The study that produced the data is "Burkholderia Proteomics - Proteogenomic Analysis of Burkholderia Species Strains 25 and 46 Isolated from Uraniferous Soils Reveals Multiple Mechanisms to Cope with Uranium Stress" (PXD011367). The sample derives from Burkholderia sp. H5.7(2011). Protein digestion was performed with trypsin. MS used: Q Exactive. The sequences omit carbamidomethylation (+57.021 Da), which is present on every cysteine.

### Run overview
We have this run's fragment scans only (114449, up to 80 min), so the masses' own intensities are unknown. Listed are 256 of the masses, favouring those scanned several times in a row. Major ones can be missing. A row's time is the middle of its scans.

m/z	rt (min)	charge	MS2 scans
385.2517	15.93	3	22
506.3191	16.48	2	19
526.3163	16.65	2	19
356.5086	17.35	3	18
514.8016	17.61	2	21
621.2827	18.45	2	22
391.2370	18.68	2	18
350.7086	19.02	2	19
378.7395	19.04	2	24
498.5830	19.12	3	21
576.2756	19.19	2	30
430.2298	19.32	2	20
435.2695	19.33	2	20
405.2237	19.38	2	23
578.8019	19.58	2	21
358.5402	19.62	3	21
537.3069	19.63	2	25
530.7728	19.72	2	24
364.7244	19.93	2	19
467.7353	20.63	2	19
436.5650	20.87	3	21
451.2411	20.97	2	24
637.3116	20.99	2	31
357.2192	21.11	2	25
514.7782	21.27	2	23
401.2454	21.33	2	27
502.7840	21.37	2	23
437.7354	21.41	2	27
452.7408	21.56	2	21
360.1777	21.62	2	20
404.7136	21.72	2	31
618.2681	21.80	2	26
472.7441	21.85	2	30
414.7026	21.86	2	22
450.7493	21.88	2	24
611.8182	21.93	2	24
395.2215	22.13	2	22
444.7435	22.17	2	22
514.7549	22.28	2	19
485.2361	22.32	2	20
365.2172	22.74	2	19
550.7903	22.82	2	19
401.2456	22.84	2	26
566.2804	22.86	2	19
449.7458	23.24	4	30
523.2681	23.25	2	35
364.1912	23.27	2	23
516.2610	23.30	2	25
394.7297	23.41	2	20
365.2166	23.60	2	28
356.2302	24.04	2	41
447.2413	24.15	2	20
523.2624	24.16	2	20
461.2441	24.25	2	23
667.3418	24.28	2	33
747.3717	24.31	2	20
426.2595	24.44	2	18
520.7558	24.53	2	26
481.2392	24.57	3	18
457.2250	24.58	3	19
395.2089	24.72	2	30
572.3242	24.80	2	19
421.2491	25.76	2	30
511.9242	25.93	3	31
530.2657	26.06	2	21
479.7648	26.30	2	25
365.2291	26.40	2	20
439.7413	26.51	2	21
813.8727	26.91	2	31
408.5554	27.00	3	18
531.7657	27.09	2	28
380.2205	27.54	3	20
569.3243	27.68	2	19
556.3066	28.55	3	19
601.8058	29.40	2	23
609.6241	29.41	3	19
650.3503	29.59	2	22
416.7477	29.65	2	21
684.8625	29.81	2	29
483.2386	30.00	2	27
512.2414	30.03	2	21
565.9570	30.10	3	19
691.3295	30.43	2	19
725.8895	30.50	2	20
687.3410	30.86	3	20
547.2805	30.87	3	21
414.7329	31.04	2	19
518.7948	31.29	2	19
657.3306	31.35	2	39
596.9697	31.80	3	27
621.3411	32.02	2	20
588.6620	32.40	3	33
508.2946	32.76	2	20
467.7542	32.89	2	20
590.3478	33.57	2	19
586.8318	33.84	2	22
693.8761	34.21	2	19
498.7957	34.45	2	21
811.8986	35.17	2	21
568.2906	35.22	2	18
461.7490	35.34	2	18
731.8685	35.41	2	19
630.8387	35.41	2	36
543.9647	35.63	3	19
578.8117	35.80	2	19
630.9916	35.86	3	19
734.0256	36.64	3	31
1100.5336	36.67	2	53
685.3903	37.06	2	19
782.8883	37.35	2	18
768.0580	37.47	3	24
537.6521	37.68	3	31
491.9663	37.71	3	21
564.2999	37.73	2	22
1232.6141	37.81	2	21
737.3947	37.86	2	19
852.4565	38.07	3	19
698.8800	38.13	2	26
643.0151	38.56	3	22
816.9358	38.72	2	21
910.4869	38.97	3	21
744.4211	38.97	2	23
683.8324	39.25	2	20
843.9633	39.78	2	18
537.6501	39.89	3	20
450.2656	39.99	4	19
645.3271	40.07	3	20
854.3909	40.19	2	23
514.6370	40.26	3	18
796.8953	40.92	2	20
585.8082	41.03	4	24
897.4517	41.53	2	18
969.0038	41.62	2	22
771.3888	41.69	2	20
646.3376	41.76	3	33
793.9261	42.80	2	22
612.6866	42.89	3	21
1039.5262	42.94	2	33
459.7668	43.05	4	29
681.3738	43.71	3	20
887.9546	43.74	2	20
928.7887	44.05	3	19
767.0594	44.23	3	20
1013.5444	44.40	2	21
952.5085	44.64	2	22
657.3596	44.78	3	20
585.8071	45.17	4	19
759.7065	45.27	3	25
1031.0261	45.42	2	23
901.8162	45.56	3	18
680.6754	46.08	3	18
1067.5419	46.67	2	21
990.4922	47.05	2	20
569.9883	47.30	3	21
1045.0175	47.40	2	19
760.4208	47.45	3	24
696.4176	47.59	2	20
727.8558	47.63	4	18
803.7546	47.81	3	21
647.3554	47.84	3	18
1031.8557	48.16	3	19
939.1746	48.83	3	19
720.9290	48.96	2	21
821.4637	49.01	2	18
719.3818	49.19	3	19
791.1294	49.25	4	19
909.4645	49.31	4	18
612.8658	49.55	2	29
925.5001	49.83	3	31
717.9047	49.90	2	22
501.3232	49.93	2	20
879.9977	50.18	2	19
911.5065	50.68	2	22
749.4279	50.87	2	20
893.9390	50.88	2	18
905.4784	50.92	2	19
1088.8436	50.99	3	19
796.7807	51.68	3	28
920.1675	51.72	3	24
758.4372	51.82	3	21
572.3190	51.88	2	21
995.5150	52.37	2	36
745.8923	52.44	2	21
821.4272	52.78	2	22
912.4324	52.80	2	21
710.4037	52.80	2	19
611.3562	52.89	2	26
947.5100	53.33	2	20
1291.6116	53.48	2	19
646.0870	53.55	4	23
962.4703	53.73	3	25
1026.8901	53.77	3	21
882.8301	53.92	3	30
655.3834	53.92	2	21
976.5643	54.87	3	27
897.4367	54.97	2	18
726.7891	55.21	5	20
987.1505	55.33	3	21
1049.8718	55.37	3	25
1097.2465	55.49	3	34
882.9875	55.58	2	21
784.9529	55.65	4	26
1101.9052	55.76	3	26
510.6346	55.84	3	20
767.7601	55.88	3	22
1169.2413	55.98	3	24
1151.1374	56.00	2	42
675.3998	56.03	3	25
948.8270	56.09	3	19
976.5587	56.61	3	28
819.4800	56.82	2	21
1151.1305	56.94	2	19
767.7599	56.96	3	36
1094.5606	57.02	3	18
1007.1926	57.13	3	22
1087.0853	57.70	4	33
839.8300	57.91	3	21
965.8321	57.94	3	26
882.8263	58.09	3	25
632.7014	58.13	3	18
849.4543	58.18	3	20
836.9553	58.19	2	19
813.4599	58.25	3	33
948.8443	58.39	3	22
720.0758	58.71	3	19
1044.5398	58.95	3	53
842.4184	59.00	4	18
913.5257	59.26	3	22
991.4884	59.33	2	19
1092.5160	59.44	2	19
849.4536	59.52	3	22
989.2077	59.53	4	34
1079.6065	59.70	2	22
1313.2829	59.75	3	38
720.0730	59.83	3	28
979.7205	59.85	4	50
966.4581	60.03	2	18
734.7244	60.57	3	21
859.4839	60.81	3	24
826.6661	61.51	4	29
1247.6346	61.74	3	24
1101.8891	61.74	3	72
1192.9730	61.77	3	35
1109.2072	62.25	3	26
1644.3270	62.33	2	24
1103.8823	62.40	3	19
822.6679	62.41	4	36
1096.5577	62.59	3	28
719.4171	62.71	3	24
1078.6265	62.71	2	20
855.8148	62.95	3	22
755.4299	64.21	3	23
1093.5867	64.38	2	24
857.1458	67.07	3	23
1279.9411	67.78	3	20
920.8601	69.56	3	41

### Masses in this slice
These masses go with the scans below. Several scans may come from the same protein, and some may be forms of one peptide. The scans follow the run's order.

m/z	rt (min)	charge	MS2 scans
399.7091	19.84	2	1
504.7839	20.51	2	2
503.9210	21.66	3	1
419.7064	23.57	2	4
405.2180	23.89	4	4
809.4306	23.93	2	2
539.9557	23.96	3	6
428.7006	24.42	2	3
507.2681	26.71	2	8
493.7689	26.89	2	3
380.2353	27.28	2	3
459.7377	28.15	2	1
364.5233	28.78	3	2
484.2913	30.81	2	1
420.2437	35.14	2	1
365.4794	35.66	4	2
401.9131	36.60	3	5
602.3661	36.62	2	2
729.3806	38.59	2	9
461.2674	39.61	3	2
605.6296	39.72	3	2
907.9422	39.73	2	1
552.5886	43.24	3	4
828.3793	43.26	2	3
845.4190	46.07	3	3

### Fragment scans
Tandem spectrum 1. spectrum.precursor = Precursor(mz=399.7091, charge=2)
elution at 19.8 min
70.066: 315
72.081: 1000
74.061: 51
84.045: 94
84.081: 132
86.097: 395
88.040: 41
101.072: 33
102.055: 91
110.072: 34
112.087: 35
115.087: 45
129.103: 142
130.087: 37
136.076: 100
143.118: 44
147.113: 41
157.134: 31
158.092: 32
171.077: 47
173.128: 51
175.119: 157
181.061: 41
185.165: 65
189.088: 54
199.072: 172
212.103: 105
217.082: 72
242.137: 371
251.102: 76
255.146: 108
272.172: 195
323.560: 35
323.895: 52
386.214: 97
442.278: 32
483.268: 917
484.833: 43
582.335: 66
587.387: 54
Proposed sequence: ESVPNPR (prob. 99%)
Assignments:
- 70.066: immonium P
- 72.081: immonium V
- 84.045: immonium E-H2O
- 102.055: a1
- 112.087: immonium R-NH3
- 158.092: y1-NH3
- 175.119: y1
- 189.088: a2
- 199.072: b2-H2O
- 212.103: internal-PN
- 217.082: b2
- 242.137: y4^2+
- 255.146: y2-NH3
- 272.172: y2
- 386.214: y3
- 483.268: y4
- 582.335: y5

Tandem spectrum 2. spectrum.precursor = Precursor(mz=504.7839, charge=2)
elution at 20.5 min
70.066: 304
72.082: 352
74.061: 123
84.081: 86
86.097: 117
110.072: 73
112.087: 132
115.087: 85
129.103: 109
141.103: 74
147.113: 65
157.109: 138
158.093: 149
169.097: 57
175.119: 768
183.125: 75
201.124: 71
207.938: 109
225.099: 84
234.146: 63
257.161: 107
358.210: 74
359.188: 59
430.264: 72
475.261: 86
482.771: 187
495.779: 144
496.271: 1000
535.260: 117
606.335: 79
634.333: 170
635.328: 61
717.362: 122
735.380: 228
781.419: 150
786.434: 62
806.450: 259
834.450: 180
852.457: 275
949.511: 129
Proposed sequence: RAGSYVTVR (prob. 99%)
Assignments:
- 72.082: immonium V
- 74.061: immonium T
- 112.087: immonium R-NH3
- 157.109: y1-H2O
- 158.093: y1-NH3
- 175.119: y1
- 201.124: internal-VT
- 257.161: y2-NH3
- 358.210: y3-NH3
- 359.188: b7-H2O^2+
- 495.779: precursor-H2O^2+
- 496.271: precursor-NH3^2+
- 535.260: b5
- 606.335: a6
- 634.333: b6
- 717.362: b7-H2O
- 735.380: b7
- 781.419: y7
- 806.450: a8
- 834.450: b8
- 852.457: y8

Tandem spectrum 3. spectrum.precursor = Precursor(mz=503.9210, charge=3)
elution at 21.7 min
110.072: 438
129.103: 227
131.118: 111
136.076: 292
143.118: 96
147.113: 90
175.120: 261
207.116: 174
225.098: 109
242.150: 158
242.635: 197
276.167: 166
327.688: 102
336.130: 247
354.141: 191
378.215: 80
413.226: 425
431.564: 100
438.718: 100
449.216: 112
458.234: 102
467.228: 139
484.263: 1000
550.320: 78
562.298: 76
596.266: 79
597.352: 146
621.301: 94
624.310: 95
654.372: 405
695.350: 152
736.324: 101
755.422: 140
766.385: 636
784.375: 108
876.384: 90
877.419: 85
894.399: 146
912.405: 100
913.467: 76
Proposed sequence: ESHLEGTTGIAHTR selected as M+1 (prob. 99%)
Assignments:
- 110.072: immonium H
- 175.120: y1
- 207.116: y3^2+
- 225.098: internal-SH
- 242.150: internal-GIA
- 242.635: y4^2+
- 276.167: y2
- 327.688: y6^2+
- 336.130: b3-H2O
- 354.141: b3
- 378.215: y7^2+
- 413.226: y3
- 431.564: y12^3+
- 449.216: b4-H2O
- 467.228: b4
- 484.263: y4
- 596.266: b5
- 597.352: y5
- 654.372: y6
- 736.324: b7-H2O
- 755.422: y7
- 894.399: b9-H2O
- 912.405: b9

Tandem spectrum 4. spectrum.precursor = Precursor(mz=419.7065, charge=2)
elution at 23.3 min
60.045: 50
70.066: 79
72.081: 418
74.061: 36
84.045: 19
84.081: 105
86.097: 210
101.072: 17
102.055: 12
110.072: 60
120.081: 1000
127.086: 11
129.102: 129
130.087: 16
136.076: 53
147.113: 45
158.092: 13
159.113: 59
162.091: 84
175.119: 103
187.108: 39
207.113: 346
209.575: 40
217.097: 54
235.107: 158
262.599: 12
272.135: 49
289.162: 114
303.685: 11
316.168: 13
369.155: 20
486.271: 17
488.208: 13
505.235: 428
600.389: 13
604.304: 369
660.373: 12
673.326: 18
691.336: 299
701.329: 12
Proposed sequence: FSVSENR (prob. 95%)
Assignments:
- 60.045: immonium S
- 72.081: immonium V
- 84.045: immonium E-H2O
- 102.055: immonium E
- 120.081: immonium F
- 158.092: y1-NH3
- 159.113: internal-SV-CO
- 175.119: y1
- 187.108: internal-SV
- 207.113: a2
- 217.097: b2-H2O
- 235.107: b2
- 272.135: y2-NH3
- 289.162: y2
- 316.168: b3-H2O
- 488.208: y4-NH3
- 505.235: y4
- 604.304: y5
- 673.326: y6-H2O
- 691.336: y6

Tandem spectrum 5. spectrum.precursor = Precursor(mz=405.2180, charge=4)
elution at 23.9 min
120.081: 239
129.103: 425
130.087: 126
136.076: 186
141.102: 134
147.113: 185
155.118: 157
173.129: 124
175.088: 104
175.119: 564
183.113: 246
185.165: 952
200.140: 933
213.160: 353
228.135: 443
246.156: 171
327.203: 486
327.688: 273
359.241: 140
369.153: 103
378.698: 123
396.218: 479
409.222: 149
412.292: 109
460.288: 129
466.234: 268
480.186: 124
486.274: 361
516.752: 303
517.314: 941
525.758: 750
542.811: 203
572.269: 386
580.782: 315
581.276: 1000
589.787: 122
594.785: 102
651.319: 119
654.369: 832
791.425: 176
Proposed sequence: VINIQGSDHHGTIAR (prob. 99%)
Assignments:
- 175.119: y1
- 185.165: a2
- 200.140: internal-IN-CO
- 213.160: b2
- 228.135: internal-IN
- 246.156: y2
- 327.203: b3
- 327.688: y6^2+
- 359.241: y3
- 396.218: y7^2+
- 409.222: internal-HGTI
- 460.288: y4
- 516.752: y10-H2O^2+
- 517.314: y5
- 525.758: y10^2+
- 580.782: y11-H2O^2+
- 581.276: y11-NH3^2+
- 589.787: y11^2+
- 654.369: y6
- 791.425: y7

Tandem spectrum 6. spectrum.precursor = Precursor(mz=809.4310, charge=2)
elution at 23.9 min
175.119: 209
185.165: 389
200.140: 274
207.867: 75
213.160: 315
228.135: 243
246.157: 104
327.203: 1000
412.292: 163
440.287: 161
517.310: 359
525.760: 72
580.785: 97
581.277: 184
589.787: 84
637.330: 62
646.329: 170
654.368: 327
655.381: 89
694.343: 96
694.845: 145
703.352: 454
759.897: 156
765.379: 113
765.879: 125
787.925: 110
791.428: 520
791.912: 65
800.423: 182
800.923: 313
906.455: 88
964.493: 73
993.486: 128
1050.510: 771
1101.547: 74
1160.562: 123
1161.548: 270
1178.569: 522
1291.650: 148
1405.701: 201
Same neutral mass as scan 5, at another charge and at about the same time. Recurring here: that scan's b3, y1, y2, y5, y6, y7, y10^2+ and y11^2+.
Proposed sequence: VINIQGSDHHGTIAR (prob. 99%)
Assignments:
- 175.119: y1
- 185.165: a2
- 200.140: internal-IN-CO
- 213.160: b2
- 228.135: internal-IN
- 246.157: y2
- 327.203: b3
- 412.292: a4
- 440.287: b4
- 517.310: y5
- 525.760: y10^2+
- 580.785: y11-H2O^2+
- 581.277: y11-NH3^2+
- 589.787: y11^2+
- 646.329: y12^2+
- 654.368: y6
- 694.343: y13-H2O^2+
- 694.845: y13-NH3^2+
- 703.352: y13^2+
- 759.897: y14^2+
- 791.428: y7
- 800.423: precursor-H2O^2+
- 800.923: precursor-H2O^2+ M+1
- 906.455: y8
- 964.493: b9
- 993.486: y9
- 1050.510: y10
- 1101.547: b10
- 1160.562: y11-H2O
- 1161.548: y11-NH3
- 1178.569: y11
- 1291.650: y12
- 1405.701: y13

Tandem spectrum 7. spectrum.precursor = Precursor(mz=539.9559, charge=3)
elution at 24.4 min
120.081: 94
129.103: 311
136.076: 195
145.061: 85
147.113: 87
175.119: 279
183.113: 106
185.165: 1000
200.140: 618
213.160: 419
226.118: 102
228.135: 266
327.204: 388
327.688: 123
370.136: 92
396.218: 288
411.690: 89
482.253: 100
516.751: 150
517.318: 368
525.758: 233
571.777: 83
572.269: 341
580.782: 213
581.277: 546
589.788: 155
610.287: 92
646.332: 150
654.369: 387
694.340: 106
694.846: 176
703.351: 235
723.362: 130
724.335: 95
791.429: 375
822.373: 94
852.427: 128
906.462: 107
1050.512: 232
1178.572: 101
Same neutral mass as scan 6, in a different charge state and at about the same time. Recurring here: scan 6's y7, y8, y10, y10^2+, y11, y11^2+, y12^2+ and y13^2+.
Proposed sequence: VINIQGSDHHGTIAR (prob. 99%)
Assignments:
- 145.061: internal-GS
- 175.119: y1
- 185.165: a2
- 200.140: internal-IN-CO
- 213.160: b2
- 228.135: internal-IN
- 327.204: b3
- 327.688: y6^2+
- 396.218: y7^2+
- 516.751: y10-H2O^2+
- 525.758: y10^2+
- 580.782: y11-H2O^2+
- 581.277: y11-NH3^2+
- 589.788: y11^2+
- 646.332: y12^2+
- 654.369: y6
- 694.340: y13-H2O^2+
- 694.846: y13-H2O^2+ M+1
- 703.351: y13^2+
- 791.429: y7
- 906.462: y8
- 1050.512: y10
- 1178.572: y11

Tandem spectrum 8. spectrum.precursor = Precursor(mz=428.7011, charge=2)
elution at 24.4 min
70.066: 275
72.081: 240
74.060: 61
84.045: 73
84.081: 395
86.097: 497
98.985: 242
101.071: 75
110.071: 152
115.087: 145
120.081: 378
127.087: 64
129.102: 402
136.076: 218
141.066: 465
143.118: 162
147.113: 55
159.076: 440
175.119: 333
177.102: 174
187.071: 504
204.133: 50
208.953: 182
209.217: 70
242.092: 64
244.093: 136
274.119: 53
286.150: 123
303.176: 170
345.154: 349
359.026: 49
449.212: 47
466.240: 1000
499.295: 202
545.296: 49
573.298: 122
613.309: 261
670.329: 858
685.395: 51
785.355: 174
Proposed sequence: ADGFYQR (prob. 99%)
Assignments:
- 84.045: immonium Q-NH3
- 101.071: immonium Q
- 120.081: immonium F
- 136.076: immonium Y
- 159.076: a2
- 175.119: y1
- 187.071: b2
- 244.093: b3
- 286.150: y2-NH3
- 303.176: y2
- 449.212: y3-NH3
- 466.240: y3
- 613.309: y4
- 670.329: y5
- 785.355: y6

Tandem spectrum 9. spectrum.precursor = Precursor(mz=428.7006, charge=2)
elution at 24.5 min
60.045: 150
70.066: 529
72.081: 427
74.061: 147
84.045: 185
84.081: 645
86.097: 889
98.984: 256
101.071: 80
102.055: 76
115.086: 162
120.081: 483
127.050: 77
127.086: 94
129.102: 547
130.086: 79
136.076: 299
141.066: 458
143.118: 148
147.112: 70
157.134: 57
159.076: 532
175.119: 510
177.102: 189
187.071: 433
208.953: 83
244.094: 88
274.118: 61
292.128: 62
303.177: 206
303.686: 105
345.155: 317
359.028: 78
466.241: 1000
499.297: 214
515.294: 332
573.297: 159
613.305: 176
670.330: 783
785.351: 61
Same precursor as scan 8 and at about the same time. The peaks in common include that scan's b2, b3, y1, y2, y3, y4, y5 and y6.
Proposed sequence: ADGFYQR (prob. 99%)
Assignments:
- 84.045: immonium Q-NH3
- 101.071: immonium Q
- 120.081: immonium F
- 136.076: immonium Y
- 159.076: a2
- 175.119: y1
- 187.071: b2
- 244.094: b3
- 292.128: internal-YQ
- 303.177: y2
- 466.241: y3
- 613.305: y4
- 670.330: y5
- 785.351: y6

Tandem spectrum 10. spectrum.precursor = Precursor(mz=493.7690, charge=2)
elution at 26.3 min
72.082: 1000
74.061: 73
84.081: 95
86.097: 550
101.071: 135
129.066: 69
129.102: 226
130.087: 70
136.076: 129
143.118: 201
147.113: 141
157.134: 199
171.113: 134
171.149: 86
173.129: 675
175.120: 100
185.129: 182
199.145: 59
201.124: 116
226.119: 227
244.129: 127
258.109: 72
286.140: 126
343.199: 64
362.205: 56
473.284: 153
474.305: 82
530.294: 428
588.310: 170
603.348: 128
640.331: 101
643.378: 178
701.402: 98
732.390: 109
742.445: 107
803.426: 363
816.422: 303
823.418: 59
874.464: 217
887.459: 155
Proposed sequence: VADLDAQVR (prob. 99%)
Assignments:
- 72.082: immonium V
- 86.097: immonium L/I
- 101.071: immonium Q
- 143.118: a2
- 171.113: b2
- 175.120: y1
- 286.140: b3
- 473.284: y4
- 588.310: y5
- 701.402: y6
- 816.422: y7
- 887.459: y8
Probable co-eluting peptide: GSVVLPAGTGK (2+, m/z 493.29): y1 147.113, b3 244.129, b4 343.199, y4 362.205, y6 530.294, y7 643.378, y8 742.445

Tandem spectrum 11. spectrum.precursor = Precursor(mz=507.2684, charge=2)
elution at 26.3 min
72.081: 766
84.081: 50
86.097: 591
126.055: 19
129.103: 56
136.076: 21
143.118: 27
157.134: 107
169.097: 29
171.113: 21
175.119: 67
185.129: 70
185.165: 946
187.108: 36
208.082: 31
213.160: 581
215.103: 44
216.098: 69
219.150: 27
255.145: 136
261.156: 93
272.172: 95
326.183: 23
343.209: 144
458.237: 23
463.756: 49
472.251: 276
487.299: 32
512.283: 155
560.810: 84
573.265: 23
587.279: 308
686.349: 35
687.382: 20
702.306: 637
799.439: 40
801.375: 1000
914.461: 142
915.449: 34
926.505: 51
Proposed sequence: VLVDDEAPR (prob. 99%)
Assignments:
- 72.081: immonium V
- 86.097: immonium L/I
- 169.097: internal-AP
- 175.119: y1
- 185.165: a2
- 187.108: internal-VD-CO
- 213.160: b2
- 215.103: internal-VD
- 255.145: y2-NH3
- 272.172: y2
- 326.183: y3-NH3
- 343.209: y3
- 472.251: y4
- 587.279: y5
- 702.306: y6
- 801.375: y7
- 914.461: y8

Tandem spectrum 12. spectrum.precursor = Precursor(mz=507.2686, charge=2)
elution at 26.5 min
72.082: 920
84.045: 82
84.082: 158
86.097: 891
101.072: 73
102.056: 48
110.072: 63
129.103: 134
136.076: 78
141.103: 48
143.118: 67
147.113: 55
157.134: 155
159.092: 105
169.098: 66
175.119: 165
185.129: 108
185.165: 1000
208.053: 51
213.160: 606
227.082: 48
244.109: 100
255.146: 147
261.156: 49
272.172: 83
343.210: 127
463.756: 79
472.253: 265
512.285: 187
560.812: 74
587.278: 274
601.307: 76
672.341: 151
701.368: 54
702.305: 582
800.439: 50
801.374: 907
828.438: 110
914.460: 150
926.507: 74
The same precursor as scan 11 and at about the same time. Recurring here: scan 11's y1, y2, y3, y4, y5, y6, y7 and y8.
Proposed sequence: VLVDDEAPR (prob. 99%)
Assignments:
- 72.082: immonium V
- 84.045: immonium E-H2O
- 86.097: immonium L/I
- 102.056: immonium E
- 141.103: internal-AP-CO
- 169.098: internal-AP
- 175.119: y1
- 185.165: a2
- 213.160: b2
- 255.146: y2-NH3
- 272.172: y2
- 343.210: y3
- 472.253: y4
- 587.278: y5
- 702.305: y6
- 801.374: y7
- 914.460: y8

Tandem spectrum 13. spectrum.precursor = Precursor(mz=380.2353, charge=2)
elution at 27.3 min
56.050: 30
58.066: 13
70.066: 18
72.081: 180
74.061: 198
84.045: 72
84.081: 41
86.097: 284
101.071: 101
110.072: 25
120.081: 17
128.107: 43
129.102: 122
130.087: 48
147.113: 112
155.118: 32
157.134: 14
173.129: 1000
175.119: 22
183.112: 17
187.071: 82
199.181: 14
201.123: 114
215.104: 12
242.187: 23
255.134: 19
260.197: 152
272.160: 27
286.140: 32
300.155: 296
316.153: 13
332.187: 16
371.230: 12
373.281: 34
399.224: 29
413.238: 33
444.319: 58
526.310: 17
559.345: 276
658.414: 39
Proposed sequence: TVDALIK (prob. 99%)
Assignments:
- 72.081: immonium V
- 74.061: a1
- 84.081: immonium K-NH3
- 86.097: immonium L/I
- 129.102: y1-H2O
- 130.087: y1-NH3
- 147.113: y1
- 173.129: a2
- 183.112: b2-H2O
- 187.071: internal-DA
- 201.123: b2
- 215.104: internal-VD
- 242.187: y2-H2O
- 260.197: y2
- 286.140: internal-VDA
- 300.155: internal-DAL
- 316.153: b3
- 371.230: precursor-H2O^2+
- 373.281: y3
- 399.224: internal-VDAL
- 413.238: internal-DALI
- 444.319: y4
- 559.345: y5
- 658.414: y6

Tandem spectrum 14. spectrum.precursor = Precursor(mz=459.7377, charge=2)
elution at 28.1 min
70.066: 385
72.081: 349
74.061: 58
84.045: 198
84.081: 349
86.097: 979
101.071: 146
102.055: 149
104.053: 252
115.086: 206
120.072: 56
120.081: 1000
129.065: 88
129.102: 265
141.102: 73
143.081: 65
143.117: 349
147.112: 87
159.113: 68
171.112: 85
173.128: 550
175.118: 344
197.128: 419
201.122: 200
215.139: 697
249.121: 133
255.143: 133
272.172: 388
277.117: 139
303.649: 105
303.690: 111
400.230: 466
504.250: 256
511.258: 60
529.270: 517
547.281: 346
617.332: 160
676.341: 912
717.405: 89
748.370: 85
Proposed sequence: EIFEQPR (prob. 95%)
Assignments:
- 70.066: immonium P
- 84.045: immonium E-H2O
- 86.097: immonium L/I
- 101.071: immonium Q
- 102.055: a1
- 120.081: immonium F
- 175.118: y1
- 215.139: a2
- 249.121: internal-FE-CO
- 255.143: y2-NH3
- 272.172: y2
- 277.117: internal-FE
- 400.230: y3
- 511.258: y4-H2O
- 529.270: y4
- 676.341: y5

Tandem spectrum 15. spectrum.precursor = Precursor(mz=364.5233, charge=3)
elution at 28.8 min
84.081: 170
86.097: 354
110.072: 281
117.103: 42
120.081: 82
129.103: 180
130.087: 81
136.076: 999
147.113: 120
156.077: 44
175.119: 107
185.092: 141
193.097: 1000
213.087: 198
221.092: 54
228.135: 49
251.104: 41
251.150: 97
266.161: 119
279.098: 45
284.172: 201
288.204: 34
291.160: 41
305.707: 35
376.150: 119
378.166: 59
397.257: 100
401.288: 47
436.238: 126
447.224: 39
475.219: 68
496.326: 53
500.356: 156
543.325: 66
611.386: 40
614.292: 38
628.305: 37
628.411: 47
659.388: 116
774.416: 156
Proposed sequence: GYPDYVLHK (prob. 99%)
Assignments:
- 84.081: immonium K-NH3
- 86.097: immonium L/I
- 110.072: immonium H
- 129.103: y1-H2O
- 130.087: y1-NH3
- 136.076: immonium Y
- 147.113: y1
- 185.092: internal-PD-CO
- 193.097: a2
- 213.087: internal-PD
- 221.092: b2
- 251.104: internal-DY-CO
- 251.150: internal-LH
- 266.161: y2-H2O
- 279.098: internal-DY
- 284.172: y2
- 291.160: y7^3+
- 376.150: internal-YPD
- 378.166: internal-DYV
- 397.257: y3
- 436.238: y7^2+
- 475.219: internal-PDYV
- 496.326: y4
- 659.388: y5
- 774.416: y6

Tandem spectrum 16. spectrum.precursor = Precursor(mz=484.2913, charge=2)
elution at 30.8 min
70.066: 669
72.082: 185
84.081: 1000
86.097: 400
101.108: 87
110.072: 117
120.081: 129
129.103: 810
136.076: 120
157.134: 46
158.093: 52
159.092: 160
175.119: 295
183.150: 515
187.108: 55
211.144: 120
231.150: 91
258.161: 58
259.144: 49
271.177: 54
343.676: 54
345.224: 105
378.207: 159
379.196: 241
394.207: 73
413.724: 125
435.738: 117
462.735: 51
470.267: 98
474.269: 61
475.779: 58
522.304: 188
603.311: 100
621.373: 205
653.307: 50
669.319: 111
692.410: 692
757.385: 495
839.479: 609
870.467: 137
Proposed sequence: KFAVAYLR (prob. 99%)
Assignments:
- 72.082: immonium V
- 84.081: immonium K-NH3
- 86.097: immonium L/I
- 101.108: a1
- 120.081: immonium F
- 136.076: immonium Y
- 158.093: y1-NH3
- 175.119: y1
- 258.161: b2-H2O
- 259.144: b2-NH3
- 271.177: y2-NH3
- 475.779: precursor-NH3^2+
- 522.304: y4
- 621.373: y5
- 692.410: y6
- 839.479: y7

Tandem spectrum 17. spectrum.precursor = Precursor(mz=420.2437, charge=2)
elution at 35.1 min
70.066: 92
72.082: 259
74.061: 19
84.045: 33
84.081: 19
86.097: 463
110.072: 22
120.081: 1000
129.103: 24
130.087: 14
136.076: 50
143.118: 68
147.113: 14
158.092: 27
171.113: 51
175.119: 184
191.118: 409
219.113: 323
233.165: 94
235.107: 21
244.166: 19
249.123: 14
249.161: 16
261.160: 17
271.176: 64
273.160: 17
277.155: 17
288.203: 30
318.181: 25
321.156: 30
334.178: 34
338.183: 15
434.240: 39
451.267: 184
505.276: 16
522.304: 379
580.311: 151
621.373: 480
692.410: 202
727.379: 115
Against scan 16, this peptide measures about 128.10 Da lighter. Recurring here: scan 16's y1, y4, y5 and y6.
Proposed sequence: FAVAYLR (prob. 99%)
Assignments:
- 72.082: immonium V
- 86.097: immonium L/I
- 120.081: immonium F
- 136.076: immonium Y
- 143.118: internal-AV-CO
- 158.092: y1-NH3
- 171.113: internal-AV
- 175.119: y1
- 191.118: a2
- 219.113: b2
- 235.107: internal-AY
- 249.161: internal-YL-CO
- 271.176: y2-NH3
- 277.155: internal-YL
- 288.203: y2
- 318.181: b3
- 334.178: internal-VAY
- 434.240: y3-NH3
- 451.267: y3
- 505.276: y4-NH3
- 522.304: y4
- 621.373: y5
- 692.410: y6

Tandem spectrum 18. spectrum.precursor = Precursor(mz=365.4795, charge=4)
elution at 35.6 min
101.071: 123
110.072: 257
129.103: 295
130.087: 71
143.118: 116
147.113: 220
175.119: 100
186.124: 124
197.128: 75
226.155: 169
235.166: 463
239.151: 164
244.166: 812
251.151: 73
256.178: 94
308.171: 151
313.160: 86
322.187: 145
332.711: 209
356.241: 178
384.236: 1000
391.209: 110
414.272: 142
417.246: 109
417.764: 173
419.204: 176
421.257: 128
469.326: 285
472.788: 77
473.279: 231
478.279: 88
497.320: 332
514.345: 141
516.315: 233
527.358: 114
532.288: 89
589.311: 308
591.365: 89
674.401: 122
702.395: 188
Proposed sequence: VRAGLQGLHIGIPK (prob. 99%)
Assignments:
- 101.071: immonium Q
- 110.072: immonium H
- 129.103: y1-H2O
- 130.087: y1-NH3
- 147.113: y1
- 226.155: y2-H2O
- 239.151: b2-NH3
- 244.166: y2
- 251.151: internal-LH
- 256.178: b2
- 308.171: internal-GLH
- 332.711: y6^2+
- 356.241: a4
- 384.236: b4
- 414.272: y4
- 417.764: y8^2+
- 421.257: internal-GLHI
- 469.326: a5
- 473.279: y9-NH3^2+
- 497.320: b5
- 527.358: y5

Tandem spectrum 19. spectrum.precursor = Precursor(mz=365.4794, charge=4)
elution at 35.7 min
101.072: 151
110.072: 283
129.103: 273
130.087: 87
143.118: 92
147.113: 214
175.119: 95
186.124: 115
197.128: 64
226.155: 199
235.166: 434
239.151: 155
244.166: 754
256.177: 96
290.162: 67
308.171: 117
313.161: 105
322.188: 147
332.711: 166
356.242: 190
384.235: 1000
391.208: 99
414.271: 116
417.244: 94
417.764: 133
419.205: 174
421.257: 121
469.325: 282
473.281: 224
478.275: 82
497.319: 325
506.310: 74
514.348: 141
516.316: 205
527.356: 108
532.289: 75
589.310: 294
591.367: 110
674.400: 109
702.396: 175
Same precursor as scan 18 and at about the same time. The peaks in common include scan 18's b4, b5, y1, y2, y4, y5, y6^2+ and y8^2+.
Proposed sequence: VRAGLQGLHIGIPK (prob. 99%)
Assignments:
- 101.072: immonium Q
- 110.072: immonium H
- 129.103: y1-H2O
- 130.087: y1-NH3
- 147.113: y1
- 226.155: y2-H2O
- 239.151: b2-NH3
- 244.166: y2
- 256.177: b2
- 308.171: internal-GLH
- 332.711: y6^2+
- 356.242: a4
- 384.235: b4
- 414.271: y4
- 417.764: y8^2+
- 421.257: internal-GLHI
- 469.325: a5
- 473.281: y9-NH3^2+
- 497.319: b5
- 527.356: y5

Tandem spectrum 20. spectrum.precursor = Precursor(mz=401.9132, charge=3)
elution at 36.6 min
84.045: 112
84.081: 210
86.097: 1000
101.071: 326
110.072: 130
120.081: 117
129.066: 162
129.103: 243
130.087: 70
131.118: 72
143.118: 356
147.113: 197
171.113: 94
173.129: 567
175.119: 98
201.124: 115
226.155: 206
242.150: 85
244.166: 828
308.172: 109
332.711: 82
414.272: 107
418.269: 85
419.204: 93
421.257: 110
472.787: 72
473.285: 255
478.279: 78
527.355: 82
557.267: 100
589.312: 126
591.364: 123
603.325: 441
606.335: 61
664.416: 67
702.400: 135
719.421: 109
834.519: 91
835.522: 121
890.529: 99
Relative to scan 19, this peptide measures about 255.17 Da lighter. Recurring here: scan 19's y1, y2, y4, y5 and y6^2+. Moved by the same mass: scan 19's b4 to 129.066 (b2 here), b5 to 242.150 (b3 here).
Proposed sequence: AGLQGLHIGIPK (prob. 99%)
Assignments:
- 84.045: immonium Q-NH3
- 84.081: immonium K-NH3
- 86.097: immonium L/I
- 101.071: a2
- 110.072: immonium H
- 129.066: b2
- 129.103: y1-H2O
- 130.087: y1-NH3
- 143.118: internal-GL-CO
- 147.113: y1
- 171.113: internal-GL
- 226.155: y2-H2O
- 242.150: b3
- 244.166: y2
- 308.172: internal-GLH
- 332.711: y6^2+
- 414.272: y4
- 421.257: internal-GLHI
- 473.285: y9-NH3^2+
- 527.355: y5
- 664.416: y6
- 834.519: y8

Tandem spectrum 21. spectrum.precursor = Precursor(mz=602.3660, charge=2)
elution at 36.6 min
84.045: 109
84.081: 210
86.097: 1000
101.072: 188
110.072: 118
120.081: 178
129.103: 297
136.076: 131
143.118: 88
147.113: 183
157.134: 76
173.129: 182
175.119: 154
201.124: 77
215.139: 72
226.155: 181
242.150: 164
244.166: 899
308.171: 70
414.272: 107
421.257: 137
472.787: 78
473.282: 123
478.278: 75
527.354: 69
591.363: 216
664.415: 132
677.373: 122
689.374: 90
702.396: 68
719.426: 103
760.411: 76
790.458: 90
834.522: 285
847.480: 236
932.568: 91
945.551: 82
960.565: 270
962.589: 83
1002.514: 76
Same neutral mass as scan 20, in a different charge state and at about the same time. Recurring here: that scan's b3, y1, y2, y4, y5, y6 and y8.
Proposed sequence: AGLQGLHIGIPK (prob. 99%)
Assignments:
- 84.045: immonium Q-NH3
- 84.081: immonium K-NH3
- 86.097: immonium L/I
- 101.072: a2
- 110.072: immonium H
- 129.103: y1-H2O
- 147.113: y1
- 226.155: y2-H2O
- 242.150: b3
- 244.166: y2
- 308.171: internal-GLH
- 414.272: y4
- 421.257: internal-GLHI
- 473.282: y9-NH3^2+
- 527.354: y5
- 664.415: y6
- 677.373: b7
- 790.458: b8
- 834.522: y8
- 847.480: b9
- 932.568: a10
- 945.551: y9-NH3
- 960.565: b10

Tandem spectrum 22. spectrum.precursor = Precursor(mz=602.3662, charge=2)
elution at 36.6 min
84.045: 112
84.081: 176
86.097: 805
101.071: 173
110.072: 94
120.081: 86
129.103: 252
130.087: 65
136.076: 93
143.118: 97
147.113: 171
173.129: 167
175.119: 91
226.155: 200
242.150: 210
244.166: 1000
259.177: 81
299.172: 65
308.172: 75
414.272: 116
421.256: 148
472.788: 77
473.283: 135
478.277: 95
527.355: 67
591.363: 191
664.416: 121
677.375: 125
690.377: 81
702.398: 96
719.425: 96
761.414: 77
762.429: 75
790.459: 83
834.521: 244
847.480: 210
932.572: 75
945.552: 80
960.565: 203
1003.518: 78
The same neutral mass as scan 20, at another charge and at about the same time. Recurring here: that scan's b3, y1, y2, y4, y5, y6 and y8.
Proposed sequence: AGLQGLHIGIPK (prob. 99%)
Assignments:
- 84.045: immonium Q-NH3
- 84.081: immonium K-NH3
- 86.097: immonium L/I
- 101.071: a2
- 110.072: immonium H
- 129.103: y1-H2O
- 130.087: y1-NH3
- 147.113: y1
- 226.155: y2-H2O
- 242.150: b3
- 244.166: y2
- 299.172: internal-GLQ
- 308.172: internal-GLH
- 414.272: y4
- 421.256: internal-GLHI
- 473.283: y9-NH3^2+
- 527.355: y5
- 664.416: y6
- 677.375: b7
- 790.459: b8
- 834.521: y8
- 847.480: b9
- 932.572: a10
- 945.552: y9-NH3
- 960.565: b10

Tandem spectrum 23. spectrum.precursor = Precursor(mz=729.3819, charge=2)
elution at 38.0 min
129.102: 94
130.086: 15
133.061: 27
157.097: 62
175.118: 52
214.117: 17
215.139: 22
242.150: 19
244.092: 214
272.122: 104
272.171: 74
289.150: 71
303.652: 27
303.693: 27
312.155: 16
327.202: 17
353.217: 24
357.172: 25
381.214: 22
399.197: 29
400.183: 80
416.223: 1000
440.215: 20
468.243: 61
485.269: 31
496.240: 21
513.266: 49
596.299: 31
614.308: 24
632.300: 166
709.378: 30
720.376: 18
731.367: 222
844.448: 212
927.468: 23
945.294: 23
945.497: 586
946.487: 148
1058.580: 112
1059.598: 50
Proposed sequence: DVAQVTLVTDPGSR (prob. 90%)
Assignments:
- 175.118: y1
- 215.139: internal-TL
- 399.197: y4-NH3
- 416.223: y4
- 485.269: a5
- 496.240: b5-NH3
- 513.266: b5
- 596.299: b6-H2O
- 614.308: b6
- 632.300: y6
- 720.376: precursor-H2O^2+
- 731.367: y7
- 844.448: y8
- 945.497: y9

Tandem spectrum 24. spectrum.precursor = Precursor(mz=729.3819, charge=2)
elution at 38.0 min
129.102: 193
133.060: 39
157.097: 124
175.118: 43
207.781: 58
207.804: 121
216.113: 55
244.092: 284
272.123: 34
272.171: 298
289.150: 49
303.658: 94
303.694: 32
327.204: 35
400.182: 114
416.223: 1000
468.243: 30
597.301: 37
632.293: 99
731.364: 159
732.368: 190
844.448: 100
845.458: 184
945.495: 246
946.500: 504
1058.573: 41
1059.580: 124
The same precursor as scan 23 and at about the same time. Recurring here: that scan's y1, y4, y6, y7, y8 and y9.
Proposed sequence: DVAQVTLVTDPGSR (prob. 90%)
Assignments:
- 175.118: y1
- 416.223: y4
- 632.293: y6
- 731.364: y7
- 844.448: y8
- 945.495: y9

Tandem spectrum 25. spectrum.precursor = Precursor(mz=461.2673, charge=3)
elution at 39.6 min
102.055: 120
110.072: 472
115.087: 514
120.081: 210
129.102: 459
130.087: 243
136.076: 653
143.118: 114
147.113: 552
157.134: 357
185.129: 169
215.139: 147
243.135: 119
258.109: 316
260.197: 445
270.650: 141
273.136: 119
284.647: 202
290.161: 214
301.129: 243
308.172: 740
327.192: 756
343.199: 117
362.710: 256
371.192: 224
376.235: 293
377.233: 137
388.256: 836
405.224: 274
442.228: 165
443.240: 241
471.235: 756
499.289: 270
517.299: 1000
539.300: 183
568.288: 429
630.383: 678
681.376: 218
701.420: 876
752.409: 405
Proposed sequence: GLHYPIALEGALK (prob. 99%)
Assignments:
- 102.055: immonium E
- 110.072: immonium H
- 129.102: y1-H2O
- 130.087: y1-NH3
- 136.076: immonium Y
- 143.118: a2
- 147.113: y1
- 157.134: internal-IA-CO
- 185.129: internal-IA
- 215.139: internal-LE-CO
- 243.135: internal-LE
- 258.109: internal-EGA
- 260.197: y2
- 273.136: internal-HY-CO
- 284.647: b5^2+
- 290.161: b3-H2O
- 301.129: internal-HY
- 308.172: b3
- 371.192: internal-ALEG
- 388.256: y4
- 443.240: a4
- 471.235: b4
- 499.289: y5-H2O
- 517.299: y5
- 568.288: b5
- 630.383: y6
- 681.376: b6
- 701.420: y7
- 752.409: b7

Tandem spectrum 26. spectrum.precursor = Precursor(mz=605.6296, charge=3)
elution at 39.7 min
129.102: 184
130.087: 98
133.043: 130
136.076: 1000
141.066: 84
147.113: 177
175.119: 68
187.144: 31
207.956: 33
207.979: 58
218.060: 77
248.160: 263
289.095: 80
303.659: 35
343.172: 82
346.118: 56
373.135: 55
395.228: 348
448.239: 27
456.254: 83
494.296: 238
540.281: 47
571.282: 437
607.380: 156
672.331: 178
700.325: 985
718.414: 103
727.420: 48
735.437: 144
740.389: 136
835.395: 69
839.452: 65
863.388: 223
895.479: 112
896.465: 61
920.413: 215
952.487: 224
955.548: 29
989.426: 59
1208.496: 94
Proposed sequence: RGELDEYGCQIVFTK (prob. 99%)
Assignments:
- 129.102: y1-H2O
- 130.087: y1-NH3
- 133.043: immonium C(cam)
- 136.076: immonium Y
- 147.113: y1
- 218.060: internal-GC
- 248.160: y2
- 289.095: internal-CQ
- 343.172: b3
- 346.118: internal-GCQ
- 395.228: y3
- 448.239: y7^2+
- 456.254: b4
- 494.296: y4
- 571.282: b5
- 607.380: y5
- 672.331: a6
- 700.325: b6
- 718.414: y6-NH3
- 735.437: y6
- 835.395: a7
- 863.388: b7
- 920.413: b8
- 952.487: y8
- 1208.496: b10

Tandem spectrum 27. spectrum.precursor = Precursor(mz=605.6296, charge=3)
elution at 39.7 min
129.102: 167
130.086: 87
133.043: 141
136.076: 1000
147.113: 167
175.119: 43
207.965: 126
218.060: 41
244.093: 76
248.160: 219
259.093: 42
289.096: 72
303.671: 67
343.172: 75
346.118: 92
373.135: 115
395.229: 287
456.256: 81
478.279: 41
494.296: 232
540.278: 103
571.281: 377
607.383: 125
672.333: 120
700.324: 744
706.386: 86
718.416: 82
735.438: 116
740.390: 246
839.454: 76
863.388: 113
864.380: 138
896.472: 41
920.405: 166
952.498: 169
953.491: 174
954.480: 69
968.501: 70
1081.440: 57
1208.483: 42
Same precursor as scan 26 and at about the same time. Shared peaks include scan 26's b8, y1, y2, y3, y4, y5, y6 and y8.
Proposed sequence: RGELDEYGCQIVFTK (prob. 99%)
Assignments:
- 129.102: y1-H2O
- 130.086: y1-NH3
- 133.043: immonium C(cam)
- 136.076: immonium Y
- 147.113: y1
- 218.060: internal-GC
- 248.160: y2
- 289.096: internal-CQ
- 343.172: b3
- 346.118: internal-GCQ
- 395.229: y3
- 456.256: b4
- 494.296: y4
- 571.281: b5
- 607.383: y5
- 672.333: a6
- 700.324: b6
- 718.416: y6-NH3
- 735.438: y6
- 863.388: b7
- 920.405: b8
- 952.498: y8

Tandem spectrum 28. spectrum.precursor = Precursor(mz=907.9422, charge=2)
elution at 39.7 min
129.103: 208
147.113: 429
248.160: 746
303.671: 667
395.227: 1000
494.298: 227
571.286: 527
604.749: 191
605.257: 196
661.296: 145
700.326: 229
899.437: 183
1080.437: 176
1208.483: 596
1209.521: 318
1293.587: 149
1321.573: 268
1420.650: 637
Same neutral mass as scan 26, in a different charge state and at about the same time. Recurring here: scan 26's b5, b6, b10, y1, y2, y3 and y4.
Proposed sequence: RGELDEYGCQIVFTK (prob. 99%)
Assignments:
- 129.103: y1-H2O
- 147.113: y1
- 248.160: y2
- 395.227: y3
- 494.298: y4
- 571.286: b5
- 604.749: b10^2+
- 661.296: b11^2+
- 700.326: b6
- 899.437: precursor-NH3^2+
- 1080.437: b9
- 1208.483: b10
- 1293.587: a11
- 1321.573: b11
- 1420.650: b12

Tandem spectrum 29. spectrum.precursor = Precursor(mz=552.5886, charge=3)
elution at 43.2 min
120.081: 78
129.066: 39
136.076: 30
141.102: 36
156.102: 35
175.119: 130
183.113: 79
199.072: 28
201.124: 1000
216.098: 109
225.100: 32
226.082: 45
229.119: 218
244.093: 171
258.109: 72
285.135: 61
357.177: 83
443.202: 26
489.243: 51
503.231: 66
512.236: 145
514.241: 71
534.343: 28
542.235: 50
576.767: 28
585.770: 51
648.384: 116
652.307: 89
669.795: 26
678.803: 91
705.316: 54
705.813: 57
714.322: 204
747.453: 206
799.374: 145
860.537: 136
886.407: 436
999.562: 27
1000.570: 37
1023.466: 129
Proposed sequence: DLAGEFHSFYNAER (prob. 99%)
Assignments:
- 120.081: immonium F
- 129.066: internal-AG
- 136.076: immonium Y
- 175.119: y1
- 201.124: a2
- 225.100: internal-HS
- 229.119: b2
- 258.109: internal-AGE
- 285.135: internal-FH
- 357.177: b4
- 489.243: y4
- 503.231: y8-H2O^2+
- 512.236: y8^2+
- 514.241: y13^3+
- 576.767: y9-H2O^2+
- 585.770: y9^2+
- 652.307: y5
- 669.795: y11-H2O^2+
- 678.803: y11^2+
- 705.316: y12-H2O^2+
- 705.813: y12-NH3^2+
- 714.322: y12^2+
- 799.374: y6
- 886.407: y7
- 1023.466: y8

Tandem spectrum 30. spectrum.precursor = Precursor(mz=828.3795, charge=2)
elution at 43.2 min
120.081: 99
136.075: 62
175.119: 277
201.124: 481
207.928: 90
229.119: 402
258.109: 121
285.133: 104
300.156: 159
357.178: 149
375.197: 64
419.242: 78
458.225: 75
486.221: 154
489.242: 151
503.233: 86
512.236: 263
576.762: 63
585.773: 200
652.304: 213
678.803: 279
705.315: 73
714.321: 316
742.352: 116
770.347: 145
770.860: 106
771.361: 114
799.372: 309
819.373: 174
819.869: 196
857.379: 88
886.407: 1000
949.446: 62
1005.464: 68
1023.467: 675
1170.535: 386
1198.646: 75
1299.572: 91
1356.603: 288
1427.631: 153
The same neutral mass as scan 29, in a different charge state and at about the same time. Shared peaks include that scan's y5, y6, y7, y8, y8^2+, y9^2+, y11^2+ and y12^2+.
Proposed sequence: DLAGEFHSFYNAER (prob. 99%)
Assignments:
- 120.081: immonium F
- 136.075: immonium Y
- 175.119: y1
- 201.124: a2
- 229.119: b2
- 258.109: internal-AGE
- 285.133: internal-FH
- 300.156: b3
- 357.178: b4
- 375.197: y3
- 458.225: a5
- 486.221: b5
- 489.242: y4
- 503.233: y8-H2O^2+
- 512.236: y8^2+
- 576.762: y9-H2O^2+
- 585.773: y9^2+
- 652.304: y5
- 678.803: y11^2+
- 705.315: y12-H2O^2+
- 714.321: y12^2+
- 742.352: a7
- 770.347: b7
- 770.860: y13^2+
- 771.361: y13^2+ M+1
- 799.372: y6
- 819.373: precursor-H2O^2+
- 819.869: precursor-NH3^2+
- 857.379: b8
- 886.407: y7
- 1005.464: y8-H2O
- 1023.467: y8
- 1170.535: y9
- 1299.572: y10
- 1356.603: y11
- 1427.631: y12

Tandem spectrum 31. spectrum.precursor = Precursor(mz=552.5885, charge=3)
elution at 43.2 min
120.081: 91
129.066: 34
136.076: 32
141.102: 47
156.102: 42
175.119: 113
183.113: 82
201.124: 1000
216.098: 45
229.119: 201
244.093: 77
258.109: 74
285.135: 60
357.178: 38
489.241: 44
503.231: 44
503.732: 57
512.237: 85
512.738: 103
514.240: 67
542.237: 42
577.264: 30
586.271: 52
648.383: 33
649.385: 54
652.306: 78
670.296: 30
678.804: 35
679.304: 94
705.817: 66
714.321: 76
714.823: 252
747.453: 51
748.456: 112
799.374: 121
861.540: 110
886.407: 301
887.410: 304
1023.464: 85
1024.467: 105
The same precursor as scan 29 and at about the same time. Shared peaks include scan 29's y4, y5, y6, y7, y8, y8^2+, y11^2+ and y12^2+.
Proposed sequence: DLAGEFHSFYNAER (prob. 99%)
Assignments:
- 120.081: immonium F
- 129.066: internal-AG
- 136.076: immonium Y
- 175.119: y1
- 201.124: a2
- 229.119: b2
- 258.109: internal-AGE
- 285.135: internal-FH
- 357.178: b4
- 489.241: y4
- 503.231: y8-H2O^2+
- 512.237: y8^2+
- 512.738: y8^2+ M+1
- 652.306: y5
- 670.296: y11-NH3^2+
- 678.804: y11^2+
- 714.321: y12^2+
- 799.374: y6
- 886.407: y7
- 887.410: y7 M+1
- 1023.464: y8
- 1024.467: y8 M+1

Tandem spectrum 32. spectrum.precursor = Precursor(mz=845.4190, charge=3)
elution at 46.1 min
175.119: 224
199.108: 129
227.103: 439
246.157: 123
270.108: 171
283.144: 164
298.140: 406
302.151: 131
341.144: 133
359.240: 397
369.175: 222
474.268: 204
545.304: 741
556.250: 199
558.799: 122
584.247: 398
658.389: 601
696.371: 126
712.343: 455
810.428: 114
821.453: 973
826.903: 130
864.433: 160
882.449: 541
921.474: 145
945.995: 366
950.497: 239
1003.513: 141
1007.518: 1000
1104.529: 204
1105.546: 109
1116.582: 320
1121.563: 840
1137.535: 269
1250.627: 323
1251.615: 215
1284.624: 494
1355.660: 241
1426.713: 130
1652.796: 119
Proposed sequence: GLKPGDAGWPEAAYNGEYIADIAR (prob. 99%)
Assignments:
- 175.119: y1
- 199.108: internal-PE-CO
- 227.103: internal-PE
- 246.157: y2
- 270.108: internal-PGD
- 298.140: internal-PEA
- 341.144: internal-PGDA
- 359.240: y3
- 369.175: internal-PEAA
- 474.268: y4
- 545.304: y5
- 584.247: internal-PGDAGW
- 658.389: y6
- 696.371: b8
- 821.453: y7
- 826.903: y15^2+
- 864.433: b9-H2O
- 882.449: b9
- 950.497: y8
- 1007.518: y9
- 1104.529: y10-NH3
- 1121.563: y10
- 1250.627: b13
- 1284.624: y11
- 1355.660: y12
- 1652.796: y15

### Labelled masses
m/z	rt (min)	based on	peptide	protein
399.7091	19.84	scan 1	ESVPNPR	glmS
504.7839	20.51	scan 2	RAGSYVTVR	argS
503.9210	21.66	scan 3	ESHLEGTTGIAHTR selected as M+1	a variant or close relative of glmS
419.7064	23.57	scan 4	FSVSENR	Acetyltransferase (A0A1B4PR04)
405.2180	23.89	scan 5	VINIQGSDHHGTIAR	argS
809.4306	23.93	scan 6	VINIQGSDHHGTIAR	argS
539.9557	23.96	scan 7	VINIQGSDHHGTIAR	argS
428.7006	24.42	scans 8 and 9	ADGFYQR	Acetyltransferase (A0A1B4PR04)
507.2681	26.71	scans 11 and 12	VLVDDEAPR	argS
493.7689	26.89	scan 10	VADLDAQVR	glmS
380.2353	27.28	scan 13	TVDALIK	argS
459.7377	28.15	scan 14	EIFEQPR	glmS
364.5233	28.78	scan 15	GYPDYVLHK	argS
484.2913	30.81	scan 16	KFAVAYLR	argS
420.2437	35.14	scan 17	FAVAYLR	argS
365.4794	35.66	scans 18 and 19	VRAGLQGLHIGIPK	argS
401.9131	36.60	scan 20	AGLQGLHIGIPK	argS
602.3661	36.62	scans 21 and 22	AGLQGLHIGIPK	argS
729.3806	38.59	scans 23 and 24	DVAQVTLVTDPGSR	Acetyltransferase (A0A1B4PR04)
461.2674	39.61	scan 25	GLHYPIALEGALK	glmS
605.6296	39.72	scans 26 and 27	RGELDEYGCQIVFTK	a variant or close relative of Acetyltransferase (A0A1B4PR04)
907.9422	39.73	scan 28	RGELDEYGCQIVFTK	a variant or close relative of Acetyltransferase (A0A1B4PR04)
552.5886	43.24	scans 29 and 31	DLAGEFHSFYNAER	argS
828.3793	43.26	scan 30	DLAGEFHSFYNAER	argS
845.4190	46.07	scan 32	GLKPGDAGWPEAAYNGEYIADIAR	argS

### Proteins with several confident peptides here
- Scans 1, 3, 10, 14 and 25: 5 peptides of Glutamine--fructose-6-phosphate aminotransferase [isomerizing] (glmS, A0AB73G2S4, Burkholderia ubonensis) or of its close relatives.
- Scans 2, 5, 6, 7, 11, 12, 13, 15, 16, 17, 18, 19, 20, 21, 22, 29, 30, 31 and 32: 11 peptides of Arginine--tRNA ligase (argS, A0AAW3NKN2, Burkholderia ubonensis). These scans cover residues 200-223, 253-260, 292-298, 352-389, 405-413 and 547-569 of its 598 residues.
- Scans 4, 8, 9, 23, 24, 26, 27 and 28: 4 peptides of Acetyltransferase (WT26_10025, A0A1B4PR04, Burkholderia cepacia) or of its close relatives.